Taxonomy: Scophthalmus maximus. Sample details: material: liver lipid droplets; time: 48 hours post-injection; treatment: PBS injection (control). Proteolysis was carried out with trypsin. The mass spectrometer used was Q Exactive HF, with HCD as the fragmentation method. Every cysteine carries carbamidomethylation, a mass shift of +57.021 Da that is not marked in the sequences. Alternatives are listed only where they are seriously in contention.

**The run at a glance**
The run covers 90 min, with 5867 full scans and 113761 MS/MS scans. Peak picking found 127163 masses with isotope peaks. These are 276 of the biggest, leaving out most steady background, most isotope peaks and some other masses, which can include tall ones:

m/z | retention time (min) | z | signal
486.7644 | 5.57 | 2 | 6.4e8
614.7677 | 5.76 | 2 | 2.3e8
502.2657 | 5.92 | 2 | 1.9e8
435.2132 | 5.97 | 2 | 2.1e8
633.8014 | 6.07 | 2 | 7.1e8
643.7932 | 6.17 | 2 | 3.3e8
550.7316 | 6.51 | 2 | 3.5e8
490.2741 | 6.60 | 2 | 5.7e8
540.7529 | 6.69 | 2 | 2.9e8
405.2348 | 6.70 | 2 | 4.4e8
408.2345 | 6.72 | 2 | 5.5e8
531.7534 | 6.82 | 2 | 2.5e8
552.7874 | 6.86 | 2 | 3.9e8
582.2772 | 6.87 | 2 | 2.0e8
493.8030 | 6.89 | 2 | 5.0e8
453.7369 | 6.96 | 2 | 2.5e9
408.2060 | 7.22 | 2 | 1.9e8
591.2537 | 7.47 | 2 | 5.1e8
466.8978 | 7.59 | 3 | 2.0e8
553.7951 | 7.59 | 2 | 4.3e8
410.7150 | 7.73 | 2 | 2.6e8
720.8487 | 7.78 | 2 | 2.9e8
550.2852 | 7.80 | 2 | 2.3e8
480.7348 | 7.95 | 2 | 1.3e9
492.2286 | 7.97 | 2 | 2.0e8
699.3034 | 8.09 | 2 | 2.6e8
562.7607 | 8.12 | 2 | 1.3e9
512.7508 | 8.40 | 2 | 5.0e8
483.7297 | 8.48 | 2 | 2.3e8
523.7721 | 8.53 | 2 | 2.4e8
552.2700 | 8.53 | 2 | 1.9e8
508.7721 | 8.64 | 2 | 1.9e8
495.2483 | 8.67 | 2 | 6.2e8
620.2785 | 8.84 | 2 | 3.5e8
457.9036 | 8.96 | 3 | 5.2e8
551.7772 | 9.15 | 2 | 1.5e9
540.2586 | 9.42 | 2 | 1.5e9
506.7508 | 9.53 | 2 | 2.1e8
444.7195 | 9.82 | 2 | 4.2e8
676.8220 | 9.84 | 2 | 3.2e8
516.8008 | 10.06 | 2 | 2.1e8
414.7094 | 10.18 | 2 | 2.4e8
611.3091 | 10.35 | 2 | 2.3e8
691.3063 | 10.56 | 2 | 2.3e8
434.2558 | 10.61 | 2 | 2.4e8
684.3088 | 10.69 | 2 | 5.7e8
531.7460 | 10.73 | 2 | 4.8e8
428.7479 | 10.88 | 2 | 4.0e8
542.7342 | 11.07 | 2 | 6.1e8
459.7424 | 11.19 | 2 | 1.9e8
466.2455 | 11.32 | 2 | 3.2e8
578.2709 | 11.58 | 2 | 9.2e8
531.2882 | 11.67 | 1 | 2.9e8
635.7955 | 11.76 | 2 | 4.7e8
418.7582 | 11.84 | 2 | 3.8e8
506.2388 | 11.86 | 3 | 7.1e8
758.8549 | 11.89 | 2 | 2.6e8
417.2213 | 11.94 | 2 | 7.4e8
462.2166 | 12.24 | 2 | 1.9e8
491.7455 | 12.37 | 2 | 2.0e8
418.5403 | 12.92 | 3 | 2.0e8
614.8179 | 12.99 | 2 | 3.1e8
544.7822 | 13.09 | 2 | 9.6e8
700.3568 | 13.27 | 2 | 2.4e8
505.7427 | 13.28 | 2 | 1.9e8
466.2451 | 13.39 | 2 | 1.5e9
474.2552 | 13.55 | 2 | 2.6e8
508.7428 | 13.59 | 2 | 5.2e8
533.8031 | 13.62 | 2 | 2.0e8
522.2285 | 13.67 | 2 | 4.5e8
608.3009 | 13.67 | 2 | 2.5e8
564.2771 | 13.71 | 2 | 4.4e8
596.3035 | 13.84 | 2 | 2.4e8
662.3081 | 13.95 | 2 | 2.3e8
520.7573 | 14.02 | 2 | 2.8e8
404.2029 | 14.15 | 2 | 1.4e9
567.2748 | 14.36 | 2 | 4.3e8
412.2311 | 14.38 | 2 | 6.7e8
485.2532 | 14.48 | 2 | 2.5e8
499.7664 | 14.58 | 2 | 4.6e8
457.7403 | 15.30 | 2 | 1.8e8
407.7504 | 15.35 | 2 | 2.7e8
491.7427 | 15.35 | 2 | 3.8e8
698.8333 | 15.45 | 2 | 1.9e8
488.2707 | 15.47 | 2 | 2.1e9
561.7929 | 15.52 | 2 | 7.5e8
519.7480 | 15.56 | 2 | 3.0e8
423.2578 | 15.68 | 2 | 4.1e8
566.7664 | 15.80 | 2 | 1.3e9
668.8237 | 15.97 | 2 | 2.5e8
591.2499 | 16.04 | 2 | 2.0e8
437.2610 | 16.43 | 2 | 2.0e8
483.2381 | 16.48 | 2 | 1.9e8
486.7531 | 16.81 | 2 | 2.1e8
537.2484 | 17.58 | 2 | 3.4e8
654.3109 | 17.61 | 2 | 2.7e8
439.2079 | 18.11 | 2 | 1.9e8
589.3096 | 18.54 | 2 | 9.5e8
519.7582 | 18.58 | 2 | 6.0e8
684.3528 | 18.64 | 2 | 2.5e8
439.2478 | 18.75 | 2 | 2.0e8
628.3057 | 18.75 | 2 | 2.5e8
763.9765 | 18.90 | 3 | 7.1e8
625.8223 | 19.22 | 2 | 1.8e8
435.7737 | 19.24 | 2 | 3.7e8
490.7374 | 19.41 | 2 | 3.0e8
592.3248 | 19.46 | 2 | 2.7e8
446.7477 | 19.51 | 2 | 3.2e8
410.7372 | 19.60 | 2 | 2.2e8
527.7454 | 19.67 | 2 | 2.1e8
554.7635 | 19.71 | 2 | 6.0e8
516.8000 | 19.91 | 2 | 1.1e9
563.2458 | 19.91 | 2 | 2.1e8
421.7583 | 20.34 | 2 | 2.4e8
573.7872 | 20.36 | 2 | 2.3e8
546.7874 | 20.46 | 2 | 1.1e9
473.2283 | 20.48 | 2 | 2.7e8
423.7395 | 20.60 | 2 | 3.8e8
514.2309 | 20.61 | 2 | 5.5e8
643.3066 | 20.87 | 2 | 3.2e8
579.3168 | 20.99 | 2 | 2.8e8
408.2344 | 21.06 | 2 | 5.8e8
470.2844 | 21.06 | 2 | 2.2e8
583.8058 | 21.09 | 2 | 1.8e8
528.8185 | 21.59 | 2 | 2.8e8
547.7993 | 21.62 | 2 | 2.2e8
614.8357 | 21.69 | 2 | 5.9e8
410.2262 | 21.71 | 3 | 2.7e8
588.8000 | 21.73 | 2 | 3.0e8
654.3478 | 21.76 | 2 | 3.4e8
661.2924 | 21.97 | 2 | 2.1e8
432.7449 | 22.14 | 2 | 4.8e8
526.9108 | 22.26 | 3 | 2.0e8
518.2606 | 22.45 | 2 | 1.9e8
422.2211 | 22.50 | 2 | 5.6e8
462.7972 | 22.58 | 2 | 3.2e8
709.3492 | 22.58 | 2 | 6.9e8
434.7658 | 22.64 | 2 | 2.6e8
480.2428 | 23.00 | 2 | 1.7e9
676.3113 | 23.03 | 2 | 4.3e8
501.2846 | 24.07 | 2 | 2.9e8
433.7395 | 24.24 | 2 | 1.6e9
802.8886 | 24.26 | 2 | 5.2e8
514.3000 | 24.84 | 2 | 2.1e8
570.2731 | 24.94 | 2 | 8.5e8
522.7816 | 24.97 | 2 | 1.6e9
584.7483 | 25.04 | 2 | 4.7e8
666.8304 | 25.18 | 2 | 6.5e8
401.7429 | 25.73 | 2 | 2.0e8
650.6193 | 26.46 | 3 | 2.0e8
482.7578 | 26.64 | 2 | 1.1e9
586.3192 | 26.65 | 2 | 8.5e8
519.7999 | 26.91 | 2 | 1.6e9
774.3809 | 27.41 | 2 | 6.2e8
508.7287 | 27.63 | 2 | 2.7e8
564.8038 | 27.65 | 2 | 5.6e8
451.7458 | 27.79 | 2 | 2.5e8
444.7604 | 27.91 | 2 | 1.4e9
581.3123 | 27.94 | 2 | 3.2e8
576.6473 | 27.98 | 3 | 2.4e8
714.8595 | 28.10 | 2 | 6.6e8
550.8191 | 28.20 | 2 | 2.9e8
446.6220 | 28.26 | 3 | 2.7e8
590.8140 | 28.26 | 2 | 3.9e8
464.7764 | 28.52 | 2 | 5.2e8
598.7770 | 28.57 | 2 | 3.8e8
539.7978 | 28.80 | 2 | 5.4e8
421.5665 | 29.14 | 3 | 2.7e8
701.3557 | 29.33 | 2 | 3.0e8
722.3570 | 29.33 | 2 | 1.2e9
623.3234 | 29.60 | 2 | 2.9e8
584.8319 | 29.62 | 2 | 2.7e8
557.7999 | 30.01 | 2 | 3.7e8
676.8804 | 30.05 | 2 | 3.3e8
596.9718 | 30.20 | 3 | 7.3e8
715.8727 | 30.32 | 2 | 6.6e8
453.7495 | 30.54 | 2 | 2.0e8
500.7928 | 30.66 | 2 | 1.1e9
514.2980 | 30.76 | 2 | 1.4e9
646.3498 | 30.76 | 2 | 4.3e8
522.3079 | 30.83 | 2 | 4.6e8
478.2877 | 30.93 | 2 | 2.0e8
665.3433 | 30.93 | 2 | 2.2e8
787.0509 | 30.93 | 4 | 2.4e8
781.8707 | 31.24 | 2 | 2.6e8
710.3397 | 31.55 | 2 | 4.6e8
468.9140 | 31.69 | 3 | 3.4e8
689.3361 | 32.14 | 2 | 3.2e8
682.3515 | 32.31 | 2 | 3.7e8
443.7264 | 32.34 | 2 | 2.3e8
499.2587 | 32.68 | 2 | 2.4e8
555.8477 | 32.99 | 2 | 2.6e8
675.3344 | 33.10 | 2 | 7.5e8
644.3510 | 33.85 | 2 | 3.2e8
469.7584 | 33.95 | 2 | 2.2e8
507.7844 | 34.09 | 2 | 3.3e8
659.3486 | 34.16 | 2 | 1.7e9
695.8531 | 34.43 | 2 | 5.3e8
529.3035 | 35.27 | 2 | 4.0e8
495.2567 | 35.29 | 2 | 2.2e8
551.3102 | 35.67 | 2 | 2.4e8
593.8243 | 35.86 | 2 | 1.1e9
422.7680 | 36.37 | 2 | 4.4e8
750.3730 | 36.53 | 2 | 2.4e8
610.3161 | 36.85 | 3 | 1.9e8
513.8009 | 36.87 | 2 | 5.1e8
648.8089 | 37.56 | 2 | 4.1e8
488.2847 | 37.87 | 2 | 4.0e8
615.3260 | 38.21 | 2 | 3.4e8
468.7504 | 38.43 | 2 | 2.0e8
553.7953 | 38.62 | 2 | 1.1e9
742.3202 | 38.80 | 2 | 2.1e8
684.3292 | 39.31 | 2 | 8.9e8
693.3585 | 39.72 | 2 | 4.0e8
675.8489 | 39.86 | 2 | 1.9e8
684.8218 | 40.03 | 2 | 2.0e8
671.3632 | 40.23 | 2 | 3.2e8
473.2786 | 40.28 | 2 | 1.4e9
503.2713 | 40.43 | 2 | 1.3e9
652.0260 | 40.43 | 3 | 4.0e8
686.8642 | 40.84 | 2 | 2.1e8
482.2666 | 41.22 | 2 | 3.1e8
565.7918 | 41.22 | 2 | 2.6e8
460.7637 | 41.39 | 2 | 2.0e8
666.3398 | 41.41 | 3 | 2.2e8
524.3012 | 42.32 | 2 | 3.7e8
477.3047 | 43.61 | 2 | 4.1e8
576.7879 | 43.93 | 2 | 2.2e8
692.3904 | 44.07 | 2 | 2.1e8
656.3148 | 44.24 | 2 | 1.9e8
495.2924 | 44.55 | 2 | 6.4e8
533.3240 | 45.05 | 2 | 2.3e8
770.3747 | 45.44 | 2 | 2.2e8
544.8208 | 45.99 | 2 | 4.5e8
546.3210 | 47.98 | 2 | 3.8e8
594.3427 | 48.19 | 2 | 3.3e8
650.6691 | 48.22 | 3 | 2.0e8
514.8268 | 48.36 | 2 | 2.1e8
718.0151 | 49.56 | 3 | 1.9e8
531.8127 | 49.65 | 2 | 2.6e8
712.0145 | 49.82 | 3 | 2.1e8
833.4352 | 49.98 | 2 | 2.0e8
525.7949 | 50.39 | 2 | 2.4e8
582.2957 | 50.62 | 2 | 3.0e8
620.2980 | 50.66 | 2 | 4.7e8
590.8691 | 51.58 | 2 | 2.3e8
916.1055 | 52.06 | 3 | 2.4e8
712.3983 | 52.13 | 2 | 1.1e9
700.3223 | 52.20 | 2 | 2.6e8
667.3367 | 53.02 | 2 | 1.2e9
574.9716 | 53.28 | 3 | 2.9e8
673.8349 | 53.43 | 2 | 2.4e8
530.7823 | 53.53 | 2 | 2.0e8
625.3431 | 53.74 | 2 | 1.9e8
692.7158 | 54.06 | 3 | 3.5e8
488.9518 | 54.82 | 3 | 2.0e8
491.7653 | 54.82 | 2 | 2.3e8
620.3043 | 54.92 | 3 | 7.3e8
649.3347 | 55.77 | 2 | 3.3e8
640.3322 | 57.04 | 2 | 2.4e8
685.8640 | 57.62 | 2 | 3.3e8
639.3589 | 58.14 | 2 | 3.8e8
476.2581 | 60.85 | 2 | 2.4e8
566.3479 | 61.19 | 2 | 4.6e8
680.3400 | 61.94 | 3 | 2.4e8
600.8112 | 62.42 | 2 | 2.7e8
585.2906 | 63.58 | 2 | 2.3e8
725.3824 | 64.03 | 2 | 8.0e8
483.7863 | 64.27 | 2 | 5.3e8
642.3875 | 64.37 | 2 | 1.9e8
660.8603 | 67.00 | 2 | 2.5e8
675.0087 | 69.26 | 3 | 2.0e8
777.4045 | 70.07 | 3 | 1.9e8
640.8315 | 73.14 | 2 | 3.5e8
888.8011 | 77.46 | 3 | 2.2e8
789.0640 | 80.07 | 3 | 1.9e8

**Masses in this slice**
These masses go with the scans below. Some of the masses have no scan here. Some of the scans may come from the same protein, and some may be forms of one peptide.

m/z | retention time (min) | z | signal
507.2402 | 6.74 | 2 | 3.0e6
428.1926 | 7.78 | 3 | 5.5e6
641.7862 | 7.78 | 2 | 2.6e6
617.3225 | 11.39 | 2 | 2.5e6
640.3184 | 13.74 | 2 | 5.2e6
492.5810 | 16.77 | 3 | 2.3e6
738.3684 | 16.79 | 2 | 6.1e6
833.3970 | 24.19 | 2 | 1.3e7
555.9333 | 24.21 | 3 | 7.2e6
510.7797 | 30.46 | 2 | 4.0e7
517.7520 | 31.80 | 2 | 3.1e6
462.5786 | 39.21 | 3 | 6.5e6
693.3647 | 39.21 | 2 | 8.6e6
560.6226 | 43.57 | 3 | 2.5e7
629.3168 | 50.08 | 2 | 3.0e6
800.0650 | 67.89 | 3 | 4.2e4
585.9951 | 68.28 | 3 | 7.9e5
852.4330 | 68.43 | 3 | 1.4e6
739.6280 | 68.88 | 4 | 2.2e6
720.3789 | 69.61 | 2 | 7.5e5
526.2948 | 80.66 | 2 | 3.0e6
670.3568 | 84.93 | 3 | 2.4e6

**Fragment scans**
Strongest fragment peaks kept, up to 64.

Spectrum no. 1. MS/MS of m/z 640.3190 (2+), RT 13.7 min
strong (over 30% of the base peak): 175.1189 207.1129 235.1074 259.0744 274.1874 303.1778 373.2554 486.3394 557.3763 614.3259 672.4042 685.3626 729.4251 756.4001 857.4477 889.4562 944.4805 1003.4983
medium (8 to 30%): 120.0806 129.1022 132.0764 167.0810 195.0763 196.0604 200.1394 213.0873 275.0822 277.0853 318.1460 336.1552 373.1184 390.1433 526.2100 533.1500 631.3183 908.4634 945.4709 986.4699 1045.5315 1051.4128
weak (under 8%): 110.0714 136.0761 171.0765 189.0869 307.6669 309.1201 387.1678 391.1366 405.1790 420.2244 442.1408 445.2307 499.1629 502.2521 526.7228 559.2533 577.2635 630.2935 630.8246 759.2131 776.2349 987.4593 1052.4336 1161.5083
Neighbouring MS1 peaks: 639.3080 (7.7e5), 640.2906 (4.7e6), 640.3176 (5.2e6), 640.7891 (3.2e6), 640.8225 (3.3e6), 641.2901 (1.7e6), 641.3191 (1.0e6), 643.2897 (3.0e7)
Fragment annotation:
175.12 y1 +R
303.18 y2 +Q
614.33 y5 +PVD
685.36 y6 +A
756.40 y7 +A
857.45 y8 +T
944.48 y9 +S
1045.53 y10 +T
235.11 b2 +SF
336.16 b3 +T
420.22 y8-H2O++
318.15 b3-H2O
405.18 b4-H2O
577.26 b6-H2O
207.11 a2
631.32 precursor-H2O++
120.08 F immonium
Peptide candidates:
1. SFTSTAAPVDQR (0.99)

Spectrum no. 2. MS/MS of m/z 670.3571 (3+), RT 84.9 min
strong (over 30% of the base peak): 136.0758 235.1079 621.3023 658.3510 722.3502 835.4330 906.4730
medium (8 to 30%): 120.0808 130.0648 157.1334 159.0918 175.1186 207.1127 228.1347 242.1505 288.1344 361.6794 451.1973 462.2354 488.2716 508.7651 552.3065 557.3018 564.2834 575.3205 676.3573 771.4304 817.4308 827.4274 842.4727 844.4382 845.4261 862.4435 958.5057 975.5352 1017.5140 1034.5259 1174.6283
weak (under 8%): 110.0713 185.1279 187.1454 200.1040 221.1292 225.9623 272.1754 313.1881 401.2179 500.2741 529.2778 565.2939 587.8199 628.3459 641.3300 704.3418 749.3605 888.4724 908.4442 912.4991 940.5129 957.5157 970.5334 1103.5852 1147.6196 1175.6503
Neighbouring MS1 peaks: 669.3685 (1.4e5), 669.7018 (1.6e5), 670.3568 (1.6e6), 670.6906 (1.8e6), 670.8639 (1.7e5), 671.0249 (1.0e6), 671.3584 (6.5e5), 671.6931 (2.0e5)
Fragment annotation:
175.12 y1 +R
451.20 y3 +M[+15.9949]E
564.28 y4 +L
621.30 y5 +G
722.35 y6 +T
361.68 y6++
835.43 y7 +L
906.47 y8 +A
1034.53 y9 +Q
1147.62 y10 +L
235.11 b2 +YA
462.24 b4 +LN
575.32 b5 +L
676.36 b6 +T
862.44 b7 +W
975.54 b8 +L
1103.59 b9 +Q
1174.63 b10 +A
704.34 y6-H2O
817.43 y7-H2O
842.47 y8-CH4SO
888.47 y8-H2O
970.53 y9-CH4SO
1017.51 y9-NH3
508.77 y9-H2O++
557.30 b5-H2O
658.35 b6-H2O
844.44 b7-H2O
845.43 b7-NH3
957.52 b8-H2O
958.51 b8-NH3
207.11 a2
157.13 int AL-CO
185.13 int AL
200.10 int QA
228.13 int LN
242.15 int LQ
288.13 int TW
313.19 int LQA
401.22 int LTW
529.28 int TWLQ
136.08 Y immonium
159.09 W immonium
Peptide candidates:
1. YALNLTWLQALTGLM[+15.9949]ER (0.99)

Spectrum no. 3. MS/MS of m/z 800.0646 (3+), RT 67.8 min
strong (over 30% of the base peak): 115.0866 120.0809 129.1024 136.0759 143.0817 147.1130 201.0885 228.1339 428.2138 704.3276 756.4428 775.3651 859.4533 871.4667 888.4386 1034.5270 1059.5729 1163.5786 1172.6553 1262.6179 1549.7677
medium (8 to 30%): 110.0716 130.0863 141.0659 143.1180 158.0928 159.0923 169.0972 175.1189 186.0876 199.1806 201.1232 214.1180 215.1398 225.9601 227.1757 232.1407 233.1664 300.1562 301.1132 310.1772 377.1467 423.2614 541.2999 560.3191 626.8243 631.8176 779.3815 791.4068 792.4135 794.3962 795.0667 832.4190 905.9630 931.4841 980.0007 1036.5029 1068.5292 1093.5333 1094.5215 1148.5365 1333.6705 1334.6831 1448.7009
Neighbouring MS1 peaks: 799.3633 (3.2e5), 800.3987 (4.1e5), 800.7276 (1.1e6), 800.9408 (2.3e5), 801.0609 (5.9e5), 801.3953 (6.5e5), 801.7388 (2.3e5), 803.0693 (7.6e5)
Fragment annotation:
147.11 y1 +K
310.18 y2 +Y
423.26 y3 +L
560.32 y4 +H
756.44 y6 +PV
871.47 y7 +D
1034.53 y8 +Y
1163.58 y9 +E
1333.67 y11 +GI
143.08 b2 +AA
214.12 b3 +A
129.10 y1-H2O
130.09 y1-NH3
1036.50 b19-NH3++
115.09 a2
794.40 precursor-NH3+++
300.16 int GIE
301.11 int AND
377.15 int NDF
110.07 H immonium
120.08 F immonium
136.08 Y immonium
1334.68 y11 iso1
Peptide candidates:
1. AAANDFFITNGIEYDPVHLYK (0.99)

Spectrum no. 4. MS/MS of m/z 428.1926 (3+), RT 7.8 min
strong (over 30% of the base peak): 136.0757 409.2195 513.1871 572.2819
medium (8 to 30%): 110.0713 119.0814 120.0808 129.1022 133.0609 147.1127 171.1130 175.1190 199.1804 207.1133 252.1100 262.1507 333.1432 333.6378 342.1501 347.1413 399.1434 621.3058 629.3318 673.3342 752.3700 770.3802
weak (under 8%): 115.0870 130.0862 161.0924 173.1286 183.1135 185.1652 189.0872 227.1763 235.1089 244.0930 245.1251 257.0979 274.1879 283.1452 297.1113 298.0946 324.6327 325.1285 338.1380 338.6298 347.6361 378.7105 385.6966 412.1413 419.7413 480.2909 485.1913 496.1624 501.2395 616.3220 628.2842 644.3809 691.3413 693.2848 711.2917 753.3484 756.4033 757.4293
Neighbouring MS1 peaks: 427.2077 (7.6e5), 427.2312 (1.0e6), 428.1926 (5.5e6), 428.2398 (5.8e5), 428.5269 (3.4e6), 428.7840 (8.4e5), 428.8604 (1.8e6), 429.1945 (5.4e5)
Fragment annotation:
175.12 y1 +R
262.15 y2 +S
409.22 y3 +F
572.28 y4 +Y
673.33 y5 +T
770.38 y6 +P
385.70 y6++
399.14 b3 +TCH
513.19 b4 +N
257.10 b4++
711.29 b6 +PT
245.13 y2-NH3
752.37 y6-H2O
753.35 y6-NH3
496.16 b4-NH3
297.11 b5-NH3++
693.28 b6-H2O
347.14 b6-H2O++
347.64 b6-NH3++
485.19 a4
207.11 int FS-CO
235.11 int FS
252.11 int HN
298.09 int CH
412.14 int CHN
110.07 H immonium
120.08 F immonium
136.08 Y immonium
Peptide candidates:
1. TCHNPTYFSR (0.99)

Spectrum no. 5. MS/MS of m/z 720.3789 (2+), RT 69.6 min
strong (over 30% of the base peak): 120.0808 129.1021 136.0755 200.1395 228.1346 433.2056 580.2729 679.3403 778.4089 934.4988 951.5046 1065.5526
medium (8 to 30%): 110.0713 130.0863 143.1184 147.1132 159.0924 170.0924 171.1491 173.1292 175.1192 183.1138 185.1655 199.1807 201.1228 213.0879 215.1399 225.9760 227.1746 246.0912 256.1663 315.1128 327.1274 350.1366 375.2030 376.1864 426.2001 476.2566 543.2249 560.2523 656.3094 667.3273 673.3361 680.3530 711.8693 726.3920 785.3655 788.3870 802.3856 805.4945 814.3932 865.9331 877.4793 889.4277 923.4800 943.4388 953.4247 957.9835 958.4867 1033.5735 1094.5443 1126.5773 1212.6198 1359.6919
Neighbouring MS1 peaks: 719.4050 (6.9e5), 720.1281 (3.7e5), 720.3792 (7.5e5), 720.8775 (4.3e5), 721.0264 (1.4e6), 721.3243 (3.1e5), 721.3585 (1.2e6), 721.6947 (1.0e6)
Fragment annotation:
175.12 y1 +R
726.39 y6
951.50 y8 +PQ
476.26 y8++
1065.55 y9 +N
1212.62 y10 +F
228.13 b2 +NL
375.20 b3 +F
200.14 a2
711.87 precursor-NH3++
120.08 F immonium
Peptide candidates:
1. NLFNPQFGSIFR (0.90)

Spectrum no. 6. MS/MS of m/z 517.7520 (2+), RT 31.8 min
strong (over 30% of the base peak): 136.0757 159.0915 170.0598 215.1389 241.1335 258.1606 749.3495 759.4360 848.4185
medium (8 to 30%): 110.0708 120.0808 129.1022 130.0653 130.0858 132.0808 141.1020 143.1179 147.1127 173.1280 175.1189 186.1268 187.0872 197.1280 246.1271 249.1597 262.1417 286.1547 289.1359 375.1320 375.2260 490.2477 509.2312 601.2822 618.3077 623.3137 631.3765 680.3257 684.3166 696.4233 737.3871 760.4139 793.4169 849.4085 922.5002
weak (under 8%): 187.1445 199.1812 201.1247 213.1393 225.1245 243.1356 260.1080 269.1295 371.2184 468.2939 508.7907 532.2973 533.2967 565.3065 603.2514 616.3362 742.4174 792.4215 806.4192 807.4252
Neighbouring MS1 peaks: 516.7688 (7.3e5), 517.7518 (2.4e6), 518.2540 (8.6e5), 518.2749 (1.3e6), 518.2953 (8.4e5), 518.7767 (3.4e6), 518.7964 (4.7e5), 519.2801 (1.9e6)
Fragment annotation:
147.11 y1 +K
262.14 y2 +D
375.23 y3 +L
490.25 y4 +D
618.31 y5 +Q
749.35 y6 +M
848.42 y7 +V
286.15 b2 +WV
129.10 y1-H2O
130.09 y1-NH3
601.28 y5-NH3
258.16 a2
375.13 int MQD
159.09 W immonium
Peptide candidates:
1. WVMQDLDK (0.99)

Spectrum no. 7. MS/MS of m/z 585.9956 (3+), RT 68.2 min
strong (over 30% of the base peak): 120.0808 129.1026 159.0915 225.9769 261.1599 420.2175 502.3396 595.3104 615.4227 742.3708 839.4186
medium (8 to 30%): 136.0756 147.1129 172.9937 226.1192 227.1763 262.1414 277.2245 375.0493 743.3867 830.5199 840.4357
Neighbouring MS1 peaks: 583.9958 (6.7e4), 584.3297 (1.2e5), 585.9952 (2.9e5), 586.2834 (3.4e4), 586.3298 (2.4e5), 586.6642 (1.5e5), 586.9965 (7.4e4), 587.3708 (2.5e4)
Fragment annotation:
147.11 y1 +K
262.14 y2 +D
595.31 y5 +SFV
742.37 y6 +F
839.42 y7 +P
420.22 y7++
502.34 b4
615.42 b5 +I
830.52 b7 +TN
129.10 y1-H2O
227.18 int LI
261.16 int LF
120.08 F immonium
Peptide candidates:
1. KLFLITNSPFSFVDK (0.99)

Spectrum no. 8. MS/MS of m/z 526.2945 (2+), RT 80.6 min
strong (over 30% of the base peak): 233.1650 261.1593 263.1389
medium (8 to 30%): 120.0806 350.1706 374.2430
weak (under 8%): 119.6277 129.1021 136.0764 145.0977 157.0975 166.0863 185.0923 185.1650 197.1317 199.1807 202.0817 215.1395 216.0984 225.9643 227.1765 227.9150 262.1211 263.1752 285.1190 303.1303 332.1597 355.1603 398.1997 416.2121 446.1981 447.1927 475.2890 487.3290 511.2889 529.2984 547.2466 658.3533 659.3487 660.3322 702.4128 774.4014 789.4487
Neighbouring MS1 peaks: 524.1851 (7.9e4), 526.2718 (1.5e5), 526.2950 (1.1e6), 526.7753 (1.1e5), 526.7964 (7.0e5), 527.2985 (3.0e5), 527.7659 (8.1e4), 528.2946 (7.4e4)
Fragment annotation:
166.09 y1 +F
263.14 y2 +P
350.17 y3 +S
261.16 b2 +LF
374.24 b3 +L
487.33 b4 +I
702.41 b6 +TN
789.45 b7 +S
332.16 y3-H2O
446.20 y4-H2O
547.25 y5-H2O
660.33 y6-H2O
774.40 y7-NH3
233.17 a2
157.10 int SP-CO
185.09 int SP
199.18 int LI-CO
202.08 int NS
215.14 int IT
216.10 int TN
227.18 int LI
285.12 int TNS-H2O
303.13 int TNS
416.21 int ITNS
475.29 int FLIT
120.08 F immonium
Peptide candidates:
1. LFLITNSPF (0.99)

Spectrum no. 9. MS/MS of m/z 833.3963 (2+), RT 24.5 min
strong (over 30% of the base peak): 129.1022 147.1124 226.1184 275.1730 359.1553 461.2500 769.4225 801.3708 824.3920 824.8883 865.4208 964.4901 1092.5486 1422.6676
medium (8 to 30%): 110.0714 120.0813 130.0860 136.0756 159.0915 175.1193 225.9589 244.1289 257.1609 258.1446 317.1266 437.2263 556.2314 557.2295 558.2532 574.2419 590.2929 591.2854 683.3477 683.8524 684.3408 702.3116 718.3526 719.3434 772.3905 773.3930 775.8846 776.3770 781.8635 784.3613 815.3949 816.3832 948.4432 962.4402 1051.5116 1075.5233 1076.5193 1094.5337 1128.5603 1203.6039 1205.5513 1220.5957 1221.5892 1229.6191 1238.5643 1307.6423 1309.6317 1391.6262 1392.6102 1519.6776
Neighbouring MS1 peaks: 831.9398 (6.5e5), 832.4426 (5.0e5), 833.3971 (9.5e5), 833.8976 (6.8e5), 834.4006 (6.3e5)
Fragment annotation:
147.11 y1 +K
275.17 y2 +Q
461.25 y3 +W
590.29 y4 +E
718.35 y5 +Q
865.42 y6 +F
964.49 y7 +V
1092.55 y8 +Q
1220.60 y9 +Q
1307.64 y10 +S
1422.67 y11 +D
775.88 y12++ +K
244.13 b2 +DK
359.16 b3 +D
574.24 b5 +SQ
702.31 b6 +Q
801.37 b7 +V
948.44 b8 +F
1076.52 b9 +Q
1205.55 b10 +E
1391.63 b11 +W
1519.68 b12 +Q
129.10 y1-H2O
130.09 y1-NH3
257.16 y2-H2O
258.14 y2-NH3
1075.52 y8-NH3
226.12 b2-H2O
556.23 b5-H2O
557.23 b5-NH3
824.39 precursor-H2O++
824.89 precursor-NH3++
120.08 F immonium
159.09 W immonium
1221.59 y9 iso1
Peptide candidates:
1. DKDSQQVFQEWQK (0.99)

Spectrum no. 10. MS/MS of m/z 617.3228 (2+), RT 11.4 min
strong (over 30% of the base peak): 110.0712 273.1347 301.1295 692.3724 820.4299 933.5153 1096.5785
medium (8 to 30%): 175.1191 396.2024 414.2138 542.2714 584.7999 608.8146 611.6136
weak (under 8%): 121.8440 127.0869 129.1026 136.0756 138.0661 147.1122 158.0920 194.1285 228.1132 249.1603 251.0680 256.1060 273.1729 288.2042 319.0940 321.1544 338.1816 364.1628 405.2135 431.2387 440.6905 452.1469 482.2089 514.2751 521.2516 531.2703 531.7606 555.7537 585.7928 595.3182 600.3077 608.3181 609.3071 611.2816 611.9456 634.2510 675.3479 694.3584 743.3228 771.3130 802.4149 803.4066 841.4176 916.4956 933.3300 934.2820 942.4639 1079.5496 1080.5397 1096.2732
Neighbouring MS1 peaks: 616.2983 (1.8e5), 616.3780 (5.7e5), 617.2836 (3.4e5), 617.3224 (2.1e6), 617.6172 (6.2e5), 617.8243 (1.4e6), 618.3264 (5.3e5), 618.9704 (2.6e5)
Fragment annotation:
175.12 y1 +R
338.18 y2 +Y
595.32 y5 +GTV
692.37 y6 +P
820.43 y7 +Q
933.52 y8 +I
1096.58 y9 +Y
301.13 b2 +HY
414.21 b3 +I
542.27 b4 +Q
158.09 y1-NH3
321.15 y2-NH3
675.35 y6-NH3
802.41 y7-H2O
803.41 y7-NH3
916.50 y8-NH3
1079.55 y9-NH3
396.20 b3-H2O
273.13 a2
514.28 a4
608.32 precursor-H2O++
608.81 precursor-NH3++
405.21 int YIQ
110.07 H immonium
136.08 Y immonium
Peptide candidates:
1. HYIQPGTVYR (0.99)

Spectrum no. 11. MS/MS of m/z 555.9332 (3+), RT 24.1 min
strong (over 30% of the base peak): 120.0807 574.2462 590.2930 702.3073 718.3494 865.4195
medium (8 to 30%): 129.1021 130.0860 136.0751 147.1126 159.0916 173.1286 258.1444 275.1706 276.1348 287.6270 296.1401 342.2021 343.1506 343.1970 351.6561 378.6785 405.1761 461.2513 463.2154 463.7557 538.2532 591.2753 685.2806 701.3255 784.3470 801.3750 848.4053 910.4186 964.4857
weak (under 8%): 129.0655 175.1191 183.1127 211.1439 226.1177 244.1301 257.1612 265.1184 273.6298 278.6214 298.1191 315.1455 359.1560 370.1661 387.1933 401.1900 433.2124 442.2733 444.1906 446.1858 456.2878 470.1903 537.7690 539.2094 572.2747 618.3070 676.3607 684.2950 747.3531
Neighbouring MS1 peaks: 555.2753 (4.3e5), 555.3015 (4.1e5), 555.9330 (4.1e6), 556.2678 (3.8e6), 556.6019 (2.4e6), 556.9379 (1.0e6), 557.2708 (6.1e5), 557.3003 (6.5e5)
The same neutral mass as scan 9, in a different charge state and at about the same time. Recurring here: scan 9's b7, y1, y2, y3, y4, y5, y6 and y7.
Fragment annotation:
147.11 y1 +K
275.17 y2 +Q
461.25 y3 +W
590.29 y4 +E
718.35 y5 +Q
865.42 y6 +F
433.21 y6++
964.49 y7 +V
244.13 b2 +DK
359.16 b3 +D
446.19 b4 +S
574.25 b5 +Q
287.63 b5++
702.31 b6 +Q
351.66 b6++
801.38 b7 +V
401.19 b7++
129.10 y1-H2O
130.09 y1-NH3
257.16 y2-H2O
258.14 y2-NH3
572.27 y4-H2O
701.33 y5-NH3
537.77 y8-H2O++
226.12 b2-H2O
278.62 b5-H2O++
684.30 b6-H2O
685.28 b6-NH3
784.35 b7-NH3
276.13 int FQ
315.15 int WQ
405.18 int FQE
444.19 int QEW
120.08 F immonium
159.09 W immonium
Peptide candidates:
1. DKDSQQVFQEWQK (0.99)

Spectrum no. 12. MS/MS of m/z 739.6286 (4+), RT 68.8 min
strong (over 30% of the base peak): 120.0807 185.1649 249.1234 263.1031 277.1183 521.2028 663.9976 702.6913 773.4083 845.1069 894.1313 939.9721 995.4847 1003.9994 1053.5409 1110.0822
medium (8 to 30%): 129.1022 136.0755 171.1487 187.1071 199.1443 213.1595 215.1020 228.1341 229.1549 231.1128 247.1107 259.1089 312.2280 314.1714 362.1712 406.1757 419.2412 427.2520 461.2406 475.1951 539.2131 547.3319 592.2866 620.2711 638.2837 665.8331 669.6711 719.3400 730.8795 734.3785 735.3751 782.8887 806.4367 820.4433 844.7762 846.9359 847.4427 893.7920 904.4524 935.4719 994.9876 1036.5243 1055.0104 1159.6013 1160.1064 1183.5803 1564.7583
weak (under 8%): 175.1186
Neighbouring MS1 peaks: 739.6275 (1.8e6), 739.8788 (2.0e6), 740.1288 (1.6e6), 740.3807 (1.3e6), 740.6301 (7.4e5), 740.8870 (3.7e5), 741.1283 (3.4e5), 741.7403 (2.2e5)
Fragment annotation:
175.12 y1 +R
419.24 y3 +PF
547.33 y4 +K
820.44 y6 +CI
935.47 y7 +D
1036.52 y8 +T
1183.58 y9 +F
665.83 y10++ +F
1564.76 y12 +PH
782.89 y12++
846.94 y13++ +K
904.45 y14++ +D
939.97 y15++ +A
1004.00 y16++ +Q
669.67 y16+++
1053.54 y17++ +V
702.69 y17+++
1110.08 y18++ +I
1159.60 y19++ +V
773.41 y19+++
806.44 y20+++ +V
844.78 y21+++ +D
893.79 y22+++ +F
277.12 b2 +EF
539.21 b4 +FD
638.28 b5 +V
994.99 y16-H2O++
995.48 y16-NH3++
259.11 b2-H2O
406.18 b3-H2O
521.20 b4-H2O
620.27 b5-H2O
719.34 b6-H2O
249.12 a2
735.38 precursor-NH3++++
171.15 int VV-CO
185.16 int VI-CO
187.11 int DV-CO
199.14 int VV
213.16 int VI
215.10 int DV
228.13 int VQ
263.10 int FD
312.23 int VVI
314.17 int DVV
362.17 int FDV
427.25 int DVVI
461.24 int FDVV
120.08 F immonium
845.11 y21+++ iso1
847.44 y13++ iso1
894.13 y22+++ iso1
1160.11 y19++ iso1
Peptide candidates:
1. EFFDVVIVQADKPHFFTDCIKPFR (0.99)

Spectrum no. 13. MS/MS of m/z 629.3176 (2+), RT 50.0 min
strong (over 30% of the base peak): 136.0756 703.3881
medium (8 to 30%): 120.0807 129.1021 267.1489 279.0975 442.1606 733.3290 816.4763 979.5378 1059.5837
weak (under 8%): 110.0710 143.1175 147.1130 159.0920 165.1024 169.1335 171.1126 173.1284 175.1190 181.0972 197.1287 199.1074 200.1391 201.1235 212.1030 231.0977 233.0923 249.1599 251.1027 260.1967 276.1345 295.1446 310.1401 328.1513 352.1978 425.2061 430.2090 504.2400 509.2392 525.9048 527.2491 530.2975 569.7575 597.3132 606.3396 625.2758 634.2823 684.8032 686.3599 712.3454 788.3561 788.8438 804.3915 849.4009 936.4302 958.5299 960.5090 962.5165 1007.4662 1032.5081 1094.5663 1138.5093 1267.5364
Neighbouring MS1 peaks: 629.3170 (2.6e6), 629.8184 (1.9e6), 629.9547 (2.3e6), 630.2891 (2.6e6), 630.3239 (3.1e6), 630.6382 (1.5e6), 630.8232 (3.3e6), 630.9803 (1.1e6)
Fragment annotation:
175.12 y1 +R
606.34 y5
703.39 y6 +P
352.20 y6++
816.48 y7 +I
979.54 y8 +Y
1094.57 y9 +D
279.10 b2 +YD
442.16 b3 +Y
686.36 y6-NH3
962.52 y8-NH3
634.28 b5-H2O
251.10 a2
143.12 int AV-CO
171.11 int AV
212.10 int PN
430.21 int PNFA
120.08 F immonium
136.08 Y immonium
Peptide candidates:
1. YDYIPNFAVR (0.99)
Likely also present: FFQPTEMASHDFFQR/3 at m/z 629.95, with b2 295.14, y4 597.31, y5 712.35, y6 849.40, y7 936.43, y8 1007.47, y9 1138.51

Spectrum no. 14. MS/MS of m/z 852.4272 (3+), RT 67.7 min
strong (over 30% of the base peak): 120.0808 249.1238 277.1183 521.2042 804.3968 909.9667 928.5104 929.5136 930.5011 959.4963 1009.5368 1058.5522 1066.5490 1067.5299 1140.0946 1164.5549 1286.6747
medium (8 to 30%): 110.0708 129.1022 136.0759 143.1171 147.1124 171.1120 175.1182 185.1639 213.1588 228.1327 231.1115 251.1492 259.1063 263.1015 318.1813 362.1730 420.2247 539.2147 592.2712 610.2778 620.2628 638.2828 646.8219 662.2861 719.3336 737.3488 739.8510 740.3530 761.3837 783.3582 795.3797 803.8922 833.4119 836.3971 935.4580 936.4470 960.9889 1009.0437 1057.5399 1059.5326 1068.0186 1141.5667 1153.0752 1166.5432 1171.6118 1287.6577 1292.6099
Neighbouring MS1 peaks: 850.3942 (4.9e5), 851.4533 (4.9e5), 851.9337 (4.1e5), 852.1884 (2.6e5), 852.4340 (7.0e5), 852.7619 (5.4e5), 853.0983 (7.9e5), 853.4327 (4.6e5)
Against scan 12, this peptide measures about 400.23 Da lighter. The peaks in common include that scan's b2, b4 and b5. Shifted by that mass, divided by the ion's charge: scan 12's y6 to 420.22 (y3 here), y9 to 783.36 (y6 here), y12 to 1164.55 (y9 here), y13++ to 646.82 (y10++ here), y15++ to 739.85 (y12++ here).
Fragment annotation:
147.11 y1 +K
420.22 y3 +CI
783.36 y6 +FTD
1164.55 y9 +PHF
646.82 y10++ +K
739.85 y12++ +AD
803.89 y13++ +Q
909.97 y15++ +IV
959.50 y16++ +V
1009.04 y17++ +V
1066.55 y18++ +D
1140.09 y19++ +F
277.12 b2 +EF
539.21 b4 +FD
638.28 b5 +V
737.35 b6 +V
129.10 y1-H2O
795.38 y13-NH3++
1057.54 y18-H2O++
259.11 b2-H2O
521.20 b4-H2O
620.26 b5-H2O
719.33 b6-H2O
1059.53 b9-H2O
249.12 a2
185.16 int VI-CO
213.16 int VI
228.13 int VQ
263.10 int FD
362.17 int FDV
110.07 H immonium
120.08 F immonium
740.35 y12++ iso1
804.40 y13++ iso1
1009.54 y17++ iso1
Peptide candidates:
1. EFFDVVIVQADKPHFFTDCIK (0.99)

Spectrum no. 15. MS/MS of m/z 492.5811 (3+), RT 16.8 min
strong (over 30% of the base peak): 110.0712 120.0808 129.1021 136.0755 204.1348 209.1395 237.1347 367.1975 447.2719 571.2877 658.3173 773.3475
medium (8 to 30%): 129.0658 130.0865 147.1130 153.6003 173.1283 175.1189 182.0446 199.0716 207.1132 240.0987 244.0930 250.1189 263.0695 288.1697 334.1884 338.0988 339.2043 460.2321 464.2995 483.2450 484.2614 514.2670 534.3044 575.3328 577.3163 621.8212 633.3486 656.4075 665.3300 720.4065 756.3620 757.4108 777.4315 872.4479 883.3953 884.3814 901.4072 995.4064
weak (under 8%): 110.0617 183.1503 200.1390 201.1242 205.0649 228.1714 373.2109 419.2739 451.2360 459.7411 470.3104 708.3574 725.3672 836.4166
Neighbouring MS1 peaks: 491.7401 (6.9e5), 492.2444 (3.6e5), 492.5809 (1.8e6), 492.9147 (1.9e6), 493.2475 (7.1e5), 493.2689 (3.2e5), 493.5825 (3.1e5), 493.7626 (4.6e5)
Fragment annotation:
147.11 y1 +K
204.13 y2 +G
367.20 y3 +Y
514.27 y4 +F
571.29 y5 +G
658.32 y6 +S
773.35 y7 +D
901.41 y8 +Q
237.13 b2 +HV
334.19 b3 +P
447.27 b4 +L
575.33 b5 +Q
288.17 b5++
129.10 y1-H2O
130.09 y1-NH3
883.40 y8-H2O
884.38 y8-NH3
209.14 a2
419.27 a4
244.09 int QD
339.20 int PLQ
110.07 H immonium
120.08 F immonium
136.08 Y immonium
Peptide candidates:
1. HVPLQQDSGFYGK (0.99)

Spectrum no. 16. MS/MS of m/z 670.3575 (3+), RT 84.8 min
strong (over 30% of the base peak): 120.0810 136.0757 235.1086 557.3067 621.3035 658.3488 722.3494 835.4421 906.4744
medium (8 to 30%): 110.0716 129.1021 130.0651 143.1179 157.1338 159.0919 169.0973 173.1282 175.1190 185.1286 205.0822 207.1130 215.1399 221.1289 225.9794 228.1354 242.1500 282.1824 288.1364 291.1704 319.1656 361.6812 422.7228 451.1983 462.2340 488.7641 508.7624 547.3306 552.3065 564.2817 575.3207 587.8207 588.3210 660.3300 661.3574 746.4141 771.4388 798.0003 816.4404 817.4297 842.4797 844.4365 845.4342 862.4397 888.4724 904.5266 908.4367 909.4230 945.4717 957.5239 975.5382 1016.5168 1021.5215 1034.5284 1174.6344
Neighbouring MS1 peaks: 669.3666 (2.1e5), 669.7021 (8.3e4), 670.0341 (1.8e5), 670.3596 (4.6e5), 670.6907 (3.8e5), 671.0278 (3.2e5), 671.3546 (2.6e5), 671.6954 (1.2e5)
Same precursor as scan 2 and at about the same time. The peaks in common include that scan's y3, y4, y5, y6, y6++, y7, y8 and y9.
Fragment annotation:
175.12 y1 +R
451.20 y3 +M[+15.9949]E
564.28 y4 +L
621.30 y5 +G
722.35 y6 +T
361.68 y6++
835.44 y7 +L
906.47 y8 +A
1034.53 y9 +Q
235.11 b2 +YA
462.23 b4 +LN
575.32 b5 +L
862.44 b7 +TW
975.54 b8 +L
1174.63 b10 +QA
771.44 y7-CH4SO
817.43 y7-H2O
842.48 y8-CH4SO
888.47 y8-H2O
1016.52 y9-H2O
508.76 y9-H2O++
557.31 b5-H2O
658.35 b6-H2O
844.44 b7-H2O
845.43 b7-NH3
957.52 b8-H2O
207.11 a2
157.13 int AL-CO
185.13 int AL
215.14 int LT
228.14 int LN
242.15 int LQ
288.14 int TW
136.08 Y immonium
159.09 W immonium
Peptide candidates:
1. YALNLTWLQALTGLM[+15.9949]ER (0.99)

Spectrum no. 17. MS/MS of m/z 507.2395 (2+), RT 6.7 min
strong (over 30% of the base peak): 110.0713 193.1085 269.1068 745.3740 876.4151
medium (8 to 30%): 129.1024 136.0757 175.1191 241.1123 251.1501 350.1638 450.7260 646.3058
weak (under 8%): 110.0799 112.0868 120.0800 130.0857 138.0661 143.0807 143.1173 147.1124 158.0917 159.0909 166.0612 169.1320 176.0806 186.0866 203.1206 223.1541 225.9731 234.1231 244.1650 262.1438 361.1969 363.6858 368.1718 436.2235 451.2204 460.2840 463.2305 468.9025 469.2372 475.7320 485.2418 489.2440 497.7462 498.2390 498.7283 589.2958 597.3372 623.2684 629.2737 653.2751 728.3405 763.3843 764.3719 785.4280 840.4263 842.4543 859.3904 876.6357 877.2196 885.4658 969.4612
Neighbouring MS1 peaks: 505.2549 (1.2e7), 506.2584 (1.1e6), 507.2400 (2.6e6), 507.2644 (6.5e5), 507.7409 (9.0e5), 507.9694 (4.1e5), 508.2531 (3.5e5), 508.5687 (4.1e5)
Fragment annotation:
175.12 y1 +R
361.20 y2 +W
646.31 y5 +GNN
745.37 y6 +V
876.42 y7 +M
269.11 b2 +HM
368.17 b3 +V
158.09 y1-NH3
629.27 y5-NH3
728.34 y6-NH3
859.39 y7-NH3
350.16 b3-H2O
241.11 a2
498.24 precursor-H2O++
498.73 precursor-NH3++
110.07 H immonium
112.09 R-NH3 immonium
159.09 W immonium
Peptide candidates:
1. HMVGNNWR (0.99)

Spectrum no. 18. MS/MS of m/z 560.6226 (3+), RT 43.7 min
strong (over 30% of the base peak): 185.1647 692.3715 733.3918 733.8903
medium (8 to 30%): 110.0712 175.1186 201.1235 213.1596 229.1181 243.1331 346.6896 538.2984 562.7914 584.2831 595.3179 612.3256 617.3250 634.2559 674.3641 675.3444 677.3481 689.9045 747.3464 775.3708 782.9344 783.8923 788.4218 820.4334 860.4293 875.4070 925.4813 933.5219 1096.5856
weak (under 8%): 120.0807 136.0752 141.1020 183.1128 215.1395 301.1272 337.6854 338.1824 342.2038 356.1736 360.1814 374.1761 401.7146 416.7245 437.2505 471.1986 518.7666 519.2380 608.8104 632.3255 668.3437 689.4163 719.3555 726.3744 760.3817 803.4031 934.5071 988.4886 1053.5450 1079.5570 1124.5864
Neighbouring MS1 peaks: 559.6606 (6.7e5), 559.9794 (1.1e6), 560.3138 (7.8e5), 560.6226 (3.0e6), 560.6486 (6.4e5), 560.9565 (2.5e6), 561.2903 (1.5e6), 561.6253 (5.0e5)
Against scan 10, this peptide measures about 446.21 Da heavier. Shared peaks include scan 10's y1, y2, y5, y6, y7, y8 and y9. Moved by the same mass: scan 10's b2 to 747.35 (b6 here), b3 to 860.43 (b7 here), b4 to 988.49 (b8 here).
Fragment annotation:
175.12 y1 +R
338.18 y2 +Y
437.25 y3 +V
538.30 y4 +T
595.32 y5 +G
692.37 y6 +P
346.69 y6++
820.43 y7 +Q
933.52 y8 +I
1096.59 y9 +Y
617.33 y10++ +H
726.37 y12++ +AF
783.89 y13++ +D
229.12 b2 +ID
584.28 b5 +AFH
747.35 b6 +Y
374.18 b6++
860.43 b7 +I
988.49 b8 +Q
674.36 y6-H2O
675.34 y6-NH3
337.69 y6-H2O++
803.40 y7-NH3
401.71 y7-H2O++
1079.56 y9-NH3
608.81 y10-NH3++
775.37 y13-NH3++
201.12 a2
719.36 a6
301.13 int HY
356.17 int AFH
471.20 int DAFH
519.24 int AFHY
110.07 H immonium
120.08 F immonium
136.08 Y immonium
Peptide candidates:
1. IDAFHYIQPGTVYR (0.99)

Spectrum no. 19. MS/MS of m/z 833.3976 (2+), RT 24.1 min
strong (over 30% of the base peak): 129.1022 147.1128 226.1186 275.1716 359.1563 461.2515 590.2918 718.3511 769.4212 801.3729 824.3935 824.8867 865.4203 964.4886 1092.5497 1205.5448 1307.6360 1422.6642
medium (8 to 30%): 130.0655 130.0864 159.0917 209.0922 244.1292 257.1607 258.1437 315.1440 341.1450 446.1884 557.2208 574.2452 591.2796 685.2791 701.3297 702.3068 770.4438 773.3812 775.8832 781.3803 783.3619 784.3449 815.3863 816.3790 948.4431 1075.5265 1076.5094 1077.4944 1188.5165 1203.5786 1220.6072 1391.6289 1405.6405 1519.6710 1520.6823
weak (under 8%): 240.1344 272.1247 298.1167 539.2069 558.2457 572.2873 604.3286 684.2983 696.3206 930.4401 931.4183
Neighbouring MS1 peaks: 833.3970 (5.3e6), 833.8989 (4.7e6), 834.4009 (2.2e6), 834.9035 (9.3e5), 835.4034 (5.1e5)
The same precursor as scan 9 and at about the same time. Recurring here: scan 9's y5, y6, y7, y8, y9, y10, y11 and y12++.
Fragment annotation:
147.11 y1 +K
275.17 y2 +Q
461.25 y3 +W
590.29 y4 +E
718.35 y5 +Q
865.42 y6 +F
964.49 y7 +V
1092.55 y8 +Q
1220.61 y9 +Q
1307.64 y10 +S
1422.66 y11 +D
775.88 y12++ +K
244.13 b2 +DK
359.16 b3 +D
446.19 b4 +S
574.25 b5 +Q
702.31 b6 +Q
801.37 b7 +V
948.44 b8 +F
1076.51 b9 +Q
1205.54 b10 +E
1391.63 b11 +W
696.32 b11++
1519.67 b12 +Q
129.10 y1-H2O
130.09 y1-NH3
257.16 y2-H2O
258.14 y2-NH3
572.29 y4-H2O
701.33 y5-NH3
1075.53 y8-NH3
1203.58 y9-NH3
1405.64 y11-NH3
226.12 b2-H2O
341.15 b3-H2O
557.22 b5-NH3
684.30 b6-H2O
685.28 b6-NH3
783.36 b7-H2O
784.34 b7-NH3
930.44 b8-H2O
931.42 b8-NH3
1188.52 b10-NH3
773.38 a7
824.39 precursor-H2O++
824.89 precursor-NH3++
315.14 int WQ
159.09 W immonium
1520.68 b12 iso1
Peptide candidates:
1. DKDSQQVFQEWQK (0.99)

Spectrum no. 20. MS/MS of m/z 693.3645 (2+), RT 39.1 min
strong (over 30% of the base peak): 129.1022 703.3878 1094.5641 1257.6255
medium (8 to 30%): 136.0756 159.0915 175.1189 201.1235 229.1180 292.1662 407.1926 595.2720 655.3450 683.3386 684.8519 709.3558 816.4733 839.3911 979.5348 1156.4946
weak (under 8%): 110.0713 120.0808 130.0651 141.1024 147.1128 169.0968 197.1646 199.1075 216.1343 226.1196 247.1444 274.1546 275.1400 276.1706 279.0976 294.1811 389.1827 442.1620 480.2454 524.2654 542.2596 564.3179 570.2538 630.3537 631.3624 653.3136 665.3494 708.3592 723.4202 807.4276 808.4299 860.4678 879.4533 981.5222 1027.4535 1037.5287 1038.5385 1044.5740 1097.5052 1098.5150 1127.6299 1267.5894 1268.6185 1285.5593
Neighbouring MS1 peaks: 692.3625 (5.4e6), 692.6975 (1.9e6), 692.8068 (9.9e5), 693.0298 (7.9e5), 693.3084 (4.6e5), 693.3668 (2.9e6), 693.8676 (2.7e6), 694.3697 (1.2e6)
Compared with scan 13, this peptide measures about 128.09 Da heavier. Recurring here: that scan's y1, y6, y7, y8 and y9. Moved by the same mass: scan 13's b2 to 407.19 (b3 here), b3 to 570.25 (b4 here).
Fragment annotation:
175.12 y1 +R
703.39 y6
816.47 y7 +I
979.53 y8 +Y
1094.56 y9 +D
1257.63 y10 +Y
292.17 b2 +KY
407.19 b3 +D
570.25 b4 +Y
683.34 b5 +I
274.15 b2-H2O
275.14 b2-NH3
389.18 b3-H2O
542.26 a4
655.35 a5
684.85 precursor-NH3++
279.10 int YD
442.16 int YDY
120.08 F immonium
136.08 Y immonium
Peptide candidates:
1. KYDYIPNFAVR (0.99)
Likely also present: VEEGMWEETFK/2 at m/z 692.81, with y1 147.11, b2 229.12, y2 294.18, y5 653.31, y6 839.39, y8 1027.45, y9 1156.49

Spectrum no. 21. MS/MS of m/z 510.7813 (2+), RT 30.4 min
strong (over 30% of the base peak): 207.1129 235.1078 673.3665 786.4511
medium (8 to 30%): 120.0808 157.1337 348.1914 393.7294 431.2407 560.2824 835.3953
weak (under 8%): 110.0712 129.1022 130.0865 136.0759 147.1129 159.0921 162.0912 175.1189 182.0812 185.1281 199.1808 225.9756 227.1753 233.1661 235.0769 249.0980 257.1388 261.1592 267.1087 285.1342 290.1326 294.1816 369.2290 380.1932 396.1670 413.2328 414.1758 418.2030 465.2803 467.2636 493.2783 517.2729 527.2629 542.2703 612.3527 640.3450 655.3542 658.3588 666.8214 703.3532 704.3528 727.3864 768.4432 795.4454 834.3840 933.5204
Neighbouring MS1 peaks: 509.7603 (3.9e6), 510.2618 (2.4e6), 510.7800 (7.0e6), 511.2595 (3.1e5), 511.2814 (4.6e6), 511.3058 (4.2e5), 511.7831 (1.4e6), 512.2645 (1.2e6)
Fragment annotation:
147.11 y1 +K
294.18 y2 +F
431.24 y3 +H
560.28 y4 +E
673.37 y5 +I
786.45 y6 +L
393.73 y6++
933.52 y7 +F
467.26 y7++
235.11 b2 +SF
348.19 b3 +L
129.10 y1-H2O
130.09 y1-NH3
413.23 y3-H2O
542.27 y4-H2O
655.35 y5-H2O
768.44 y6-H2O
207.11 a2
199.18 int LI-CO
227.18 int LI
233.17 int FL-CO
249.10 int EH-H2O
257.14 int HF-CO
261.16 int FL
267.11 int EH
285.13 int HF
380.19 int IEH
396.17 int EHF-H2O
414.18 int EHF
493.28 int LIEH
527.26 int IEHF
110.07 H immonium
120.08 F immonium
Peptide candidates:
1. SFLIEHFK (0.99)

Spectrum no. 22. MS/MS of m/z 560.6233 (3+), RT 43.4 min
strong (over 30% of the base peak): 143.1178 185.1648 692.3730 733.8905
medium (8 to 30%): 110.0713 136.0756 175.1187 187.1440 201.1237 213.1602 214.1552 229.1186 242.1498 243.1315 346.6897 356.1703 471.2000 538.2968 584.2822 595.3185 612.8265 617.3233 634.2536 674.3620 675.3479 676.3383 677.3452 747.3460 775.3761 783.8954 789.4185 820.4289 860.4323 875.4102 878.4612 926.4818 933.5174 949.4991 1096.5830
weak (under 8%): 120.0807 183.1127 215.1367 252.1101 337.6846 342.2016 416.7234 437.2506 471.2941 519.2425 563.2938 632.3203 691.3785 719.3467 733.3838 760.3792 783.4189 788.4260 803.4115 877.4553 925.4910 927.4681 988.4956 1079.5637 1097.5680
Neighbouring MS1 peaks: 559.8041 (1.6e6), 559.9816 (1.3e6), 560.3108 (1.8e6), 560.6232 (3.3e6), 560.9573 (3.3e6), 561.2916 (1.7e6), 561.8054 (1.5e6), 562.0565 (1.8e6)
Same precursor as scan 18 and at about the same time. Recurring here: scan 18's y5, y6, y6++, y7, y8, y9, y10++ and y13++.
Fragment annotation:
175.12 y1 +R
437.25 y3 +VY
538.30 y4 +T
595.32 y5 +G
692.37 y6 +P
346.69 y6++
820.43 y7 +Q
933.52 y8 +I
1096.58 y9 +Y
617.32 y10++ +H
783.90 y13++ +DAF
229.12 b2 +ID
584.28 b5 +AFH
747.35 b6 +Y
860.43 b7 +I
988.50 b8 +Q
674.36 y6-H2O
675.35 y6-NH3
337.68 y6-H2O++
803.41 y7-NH3
1079.56 y9-NH3
775.38 y13-NH3++
201.12 a2
719.35 a6
214.16 int IQ-CO
242.15 int IQ
356.17 int AFH
471.20 int DAFH
110.07 H immonium
120.08 F immonium
136.08 Y immonium
Peptide candidates:
1. IDAFHYIQPGTVYR (0.99)

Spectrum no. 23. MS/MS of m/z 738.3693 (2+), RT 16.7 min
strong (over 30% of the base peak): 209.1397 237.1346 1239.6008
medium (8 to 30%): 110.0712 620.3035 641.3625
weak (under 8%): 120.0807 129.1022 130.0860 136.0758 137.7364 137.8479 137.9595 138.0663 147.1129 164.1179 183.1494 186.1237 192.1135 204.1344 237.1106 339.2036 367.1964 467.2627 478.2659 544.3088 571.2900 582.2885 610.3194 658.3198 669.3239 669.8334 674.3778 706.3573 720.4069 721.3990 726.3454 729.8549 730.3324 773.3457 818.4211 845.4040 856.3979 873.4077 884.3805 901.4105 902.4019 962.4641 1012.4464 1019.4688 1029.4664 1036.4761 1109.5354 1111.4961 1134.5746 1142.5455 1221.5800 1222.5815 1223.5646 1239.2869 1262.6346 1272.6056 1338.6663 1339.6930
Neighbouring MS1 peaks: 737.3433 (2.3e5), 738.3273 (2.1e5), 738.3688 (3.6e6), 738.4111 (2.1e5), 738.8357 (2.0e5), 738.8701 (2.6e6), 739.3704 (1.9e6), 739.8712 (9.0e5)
Same neutral mass as scan 15, at another charge and at about the same time. Shared peaks include scan 15's b2, y1, y2, y3, y5, y6, y7 and y8.
Fragment annotation:
147.11 y1 +K
204.13 y2 +G
367.20 y3 +Y
571.29 y5 +GF
658.32 y6 +S
773.35 y7 +D
901.41 y8 +Q
1029.47 y9 +Q
1142.55 y10 +L
1239.60 y11 +P
620.30 y11++
1338.67 y12 +V
669.83 y12++
237.13 b2 +HV
818.42 b7
962.46 b9 +SG
1109.54 b10 +F
1272.61 b11 +Y
129.10 y1-H2O
130.09 y1-NH3
186.12 y2-H2O
884.38 y8-NH3
1012.45 y9-NH3
1221.58 y11-H2O
1222.58 y11-NH3
209.14 a2
729.85 precursor-NH3++
339.20 int PLQ
467.26 int PLQQ
582.29 int PLQQD
669.32 int PLQQDS
110.07 H immonium
120.08 F immonium
136.08 Y immonium
Peptide candidates:
1. HVPLQQDSGFYGK (0.99)

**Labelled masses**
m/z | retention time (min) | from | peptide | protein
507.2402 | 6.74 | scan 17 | HMVGNNWR | nt5dc2
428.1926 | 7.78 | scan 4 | TCHNPTYFSR | nt5dc2
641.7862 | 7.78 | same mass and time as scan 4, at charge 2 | TCHNPTYFSR | nt5dc2
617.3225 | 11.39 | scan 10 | HYIQPGTVYR | nt5dc2
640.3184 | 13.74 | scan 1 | SFTSTAAPVDQR | nt5dc2
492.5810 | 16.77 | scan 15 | HVPLQQDSGFYGK | nt5dc2
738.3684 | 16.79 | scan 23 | HVPLQQDSGFYGK | nt5dc2
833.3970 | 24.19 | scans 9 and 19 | DKDSQQVFQEWQK | nt5dc2
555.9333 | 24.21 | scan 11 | DKDSQQVFQEWQK | nt5dc2
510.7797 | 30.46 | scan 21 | SFLIEHFK | nt5dc2
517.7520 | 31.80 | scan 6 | WVMQDLDK | nt5dc2
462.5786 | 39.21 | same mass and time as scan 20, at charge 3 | KYDYIPNFAVR | nt5dc2
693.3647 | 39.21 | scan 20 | KYDYIPNFAVR | nt5dc2
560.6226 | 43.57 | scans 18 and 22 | IDAFHYIQPGTVYR | nt5dc2
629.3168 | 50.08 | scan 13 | YDYIPNFAVR | nt5dc2
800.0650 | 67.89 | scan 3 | AAANDFFITNGIEYDPVHLYK | nt5dc2
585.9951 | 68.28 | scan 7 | KLFLITNSPFSFVDK | nt5dc2
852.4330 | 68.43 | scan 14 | EFFDVVIVQADKPHFFTDCIK | nt5dc2
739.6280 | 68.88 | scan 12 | EFFDVVIVQADKPHFFTDCIKPFR | nt5dc2
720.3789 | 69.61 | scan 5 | NLFNPQFGSIFR | nt5dc2
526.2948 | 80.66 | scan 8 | LFLITNSPF | nt5dc2
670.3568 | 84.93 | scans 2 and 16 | YALNLTWLQALTGLM[+15.9949]ER | nt5dc2

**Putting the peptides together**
- Scans 1, 2, 3, 4, 5, 6, 7, 8, 9, 10, 11, 12, 13, 14, 15, 16, 17, 18, 19, 20, 21, 22 and 23: 18 peptides of 5'-nucleotidase domain-containing protein 2-like (nt5dc2, A0A8D3AMU7). These scans cover residues 91-102, 172-179, 186-196, 210-223, 242-254, 274-294, 312-319, 340-354, 358-389, 471-487, 493-505 and 516-537 of its 597 residues.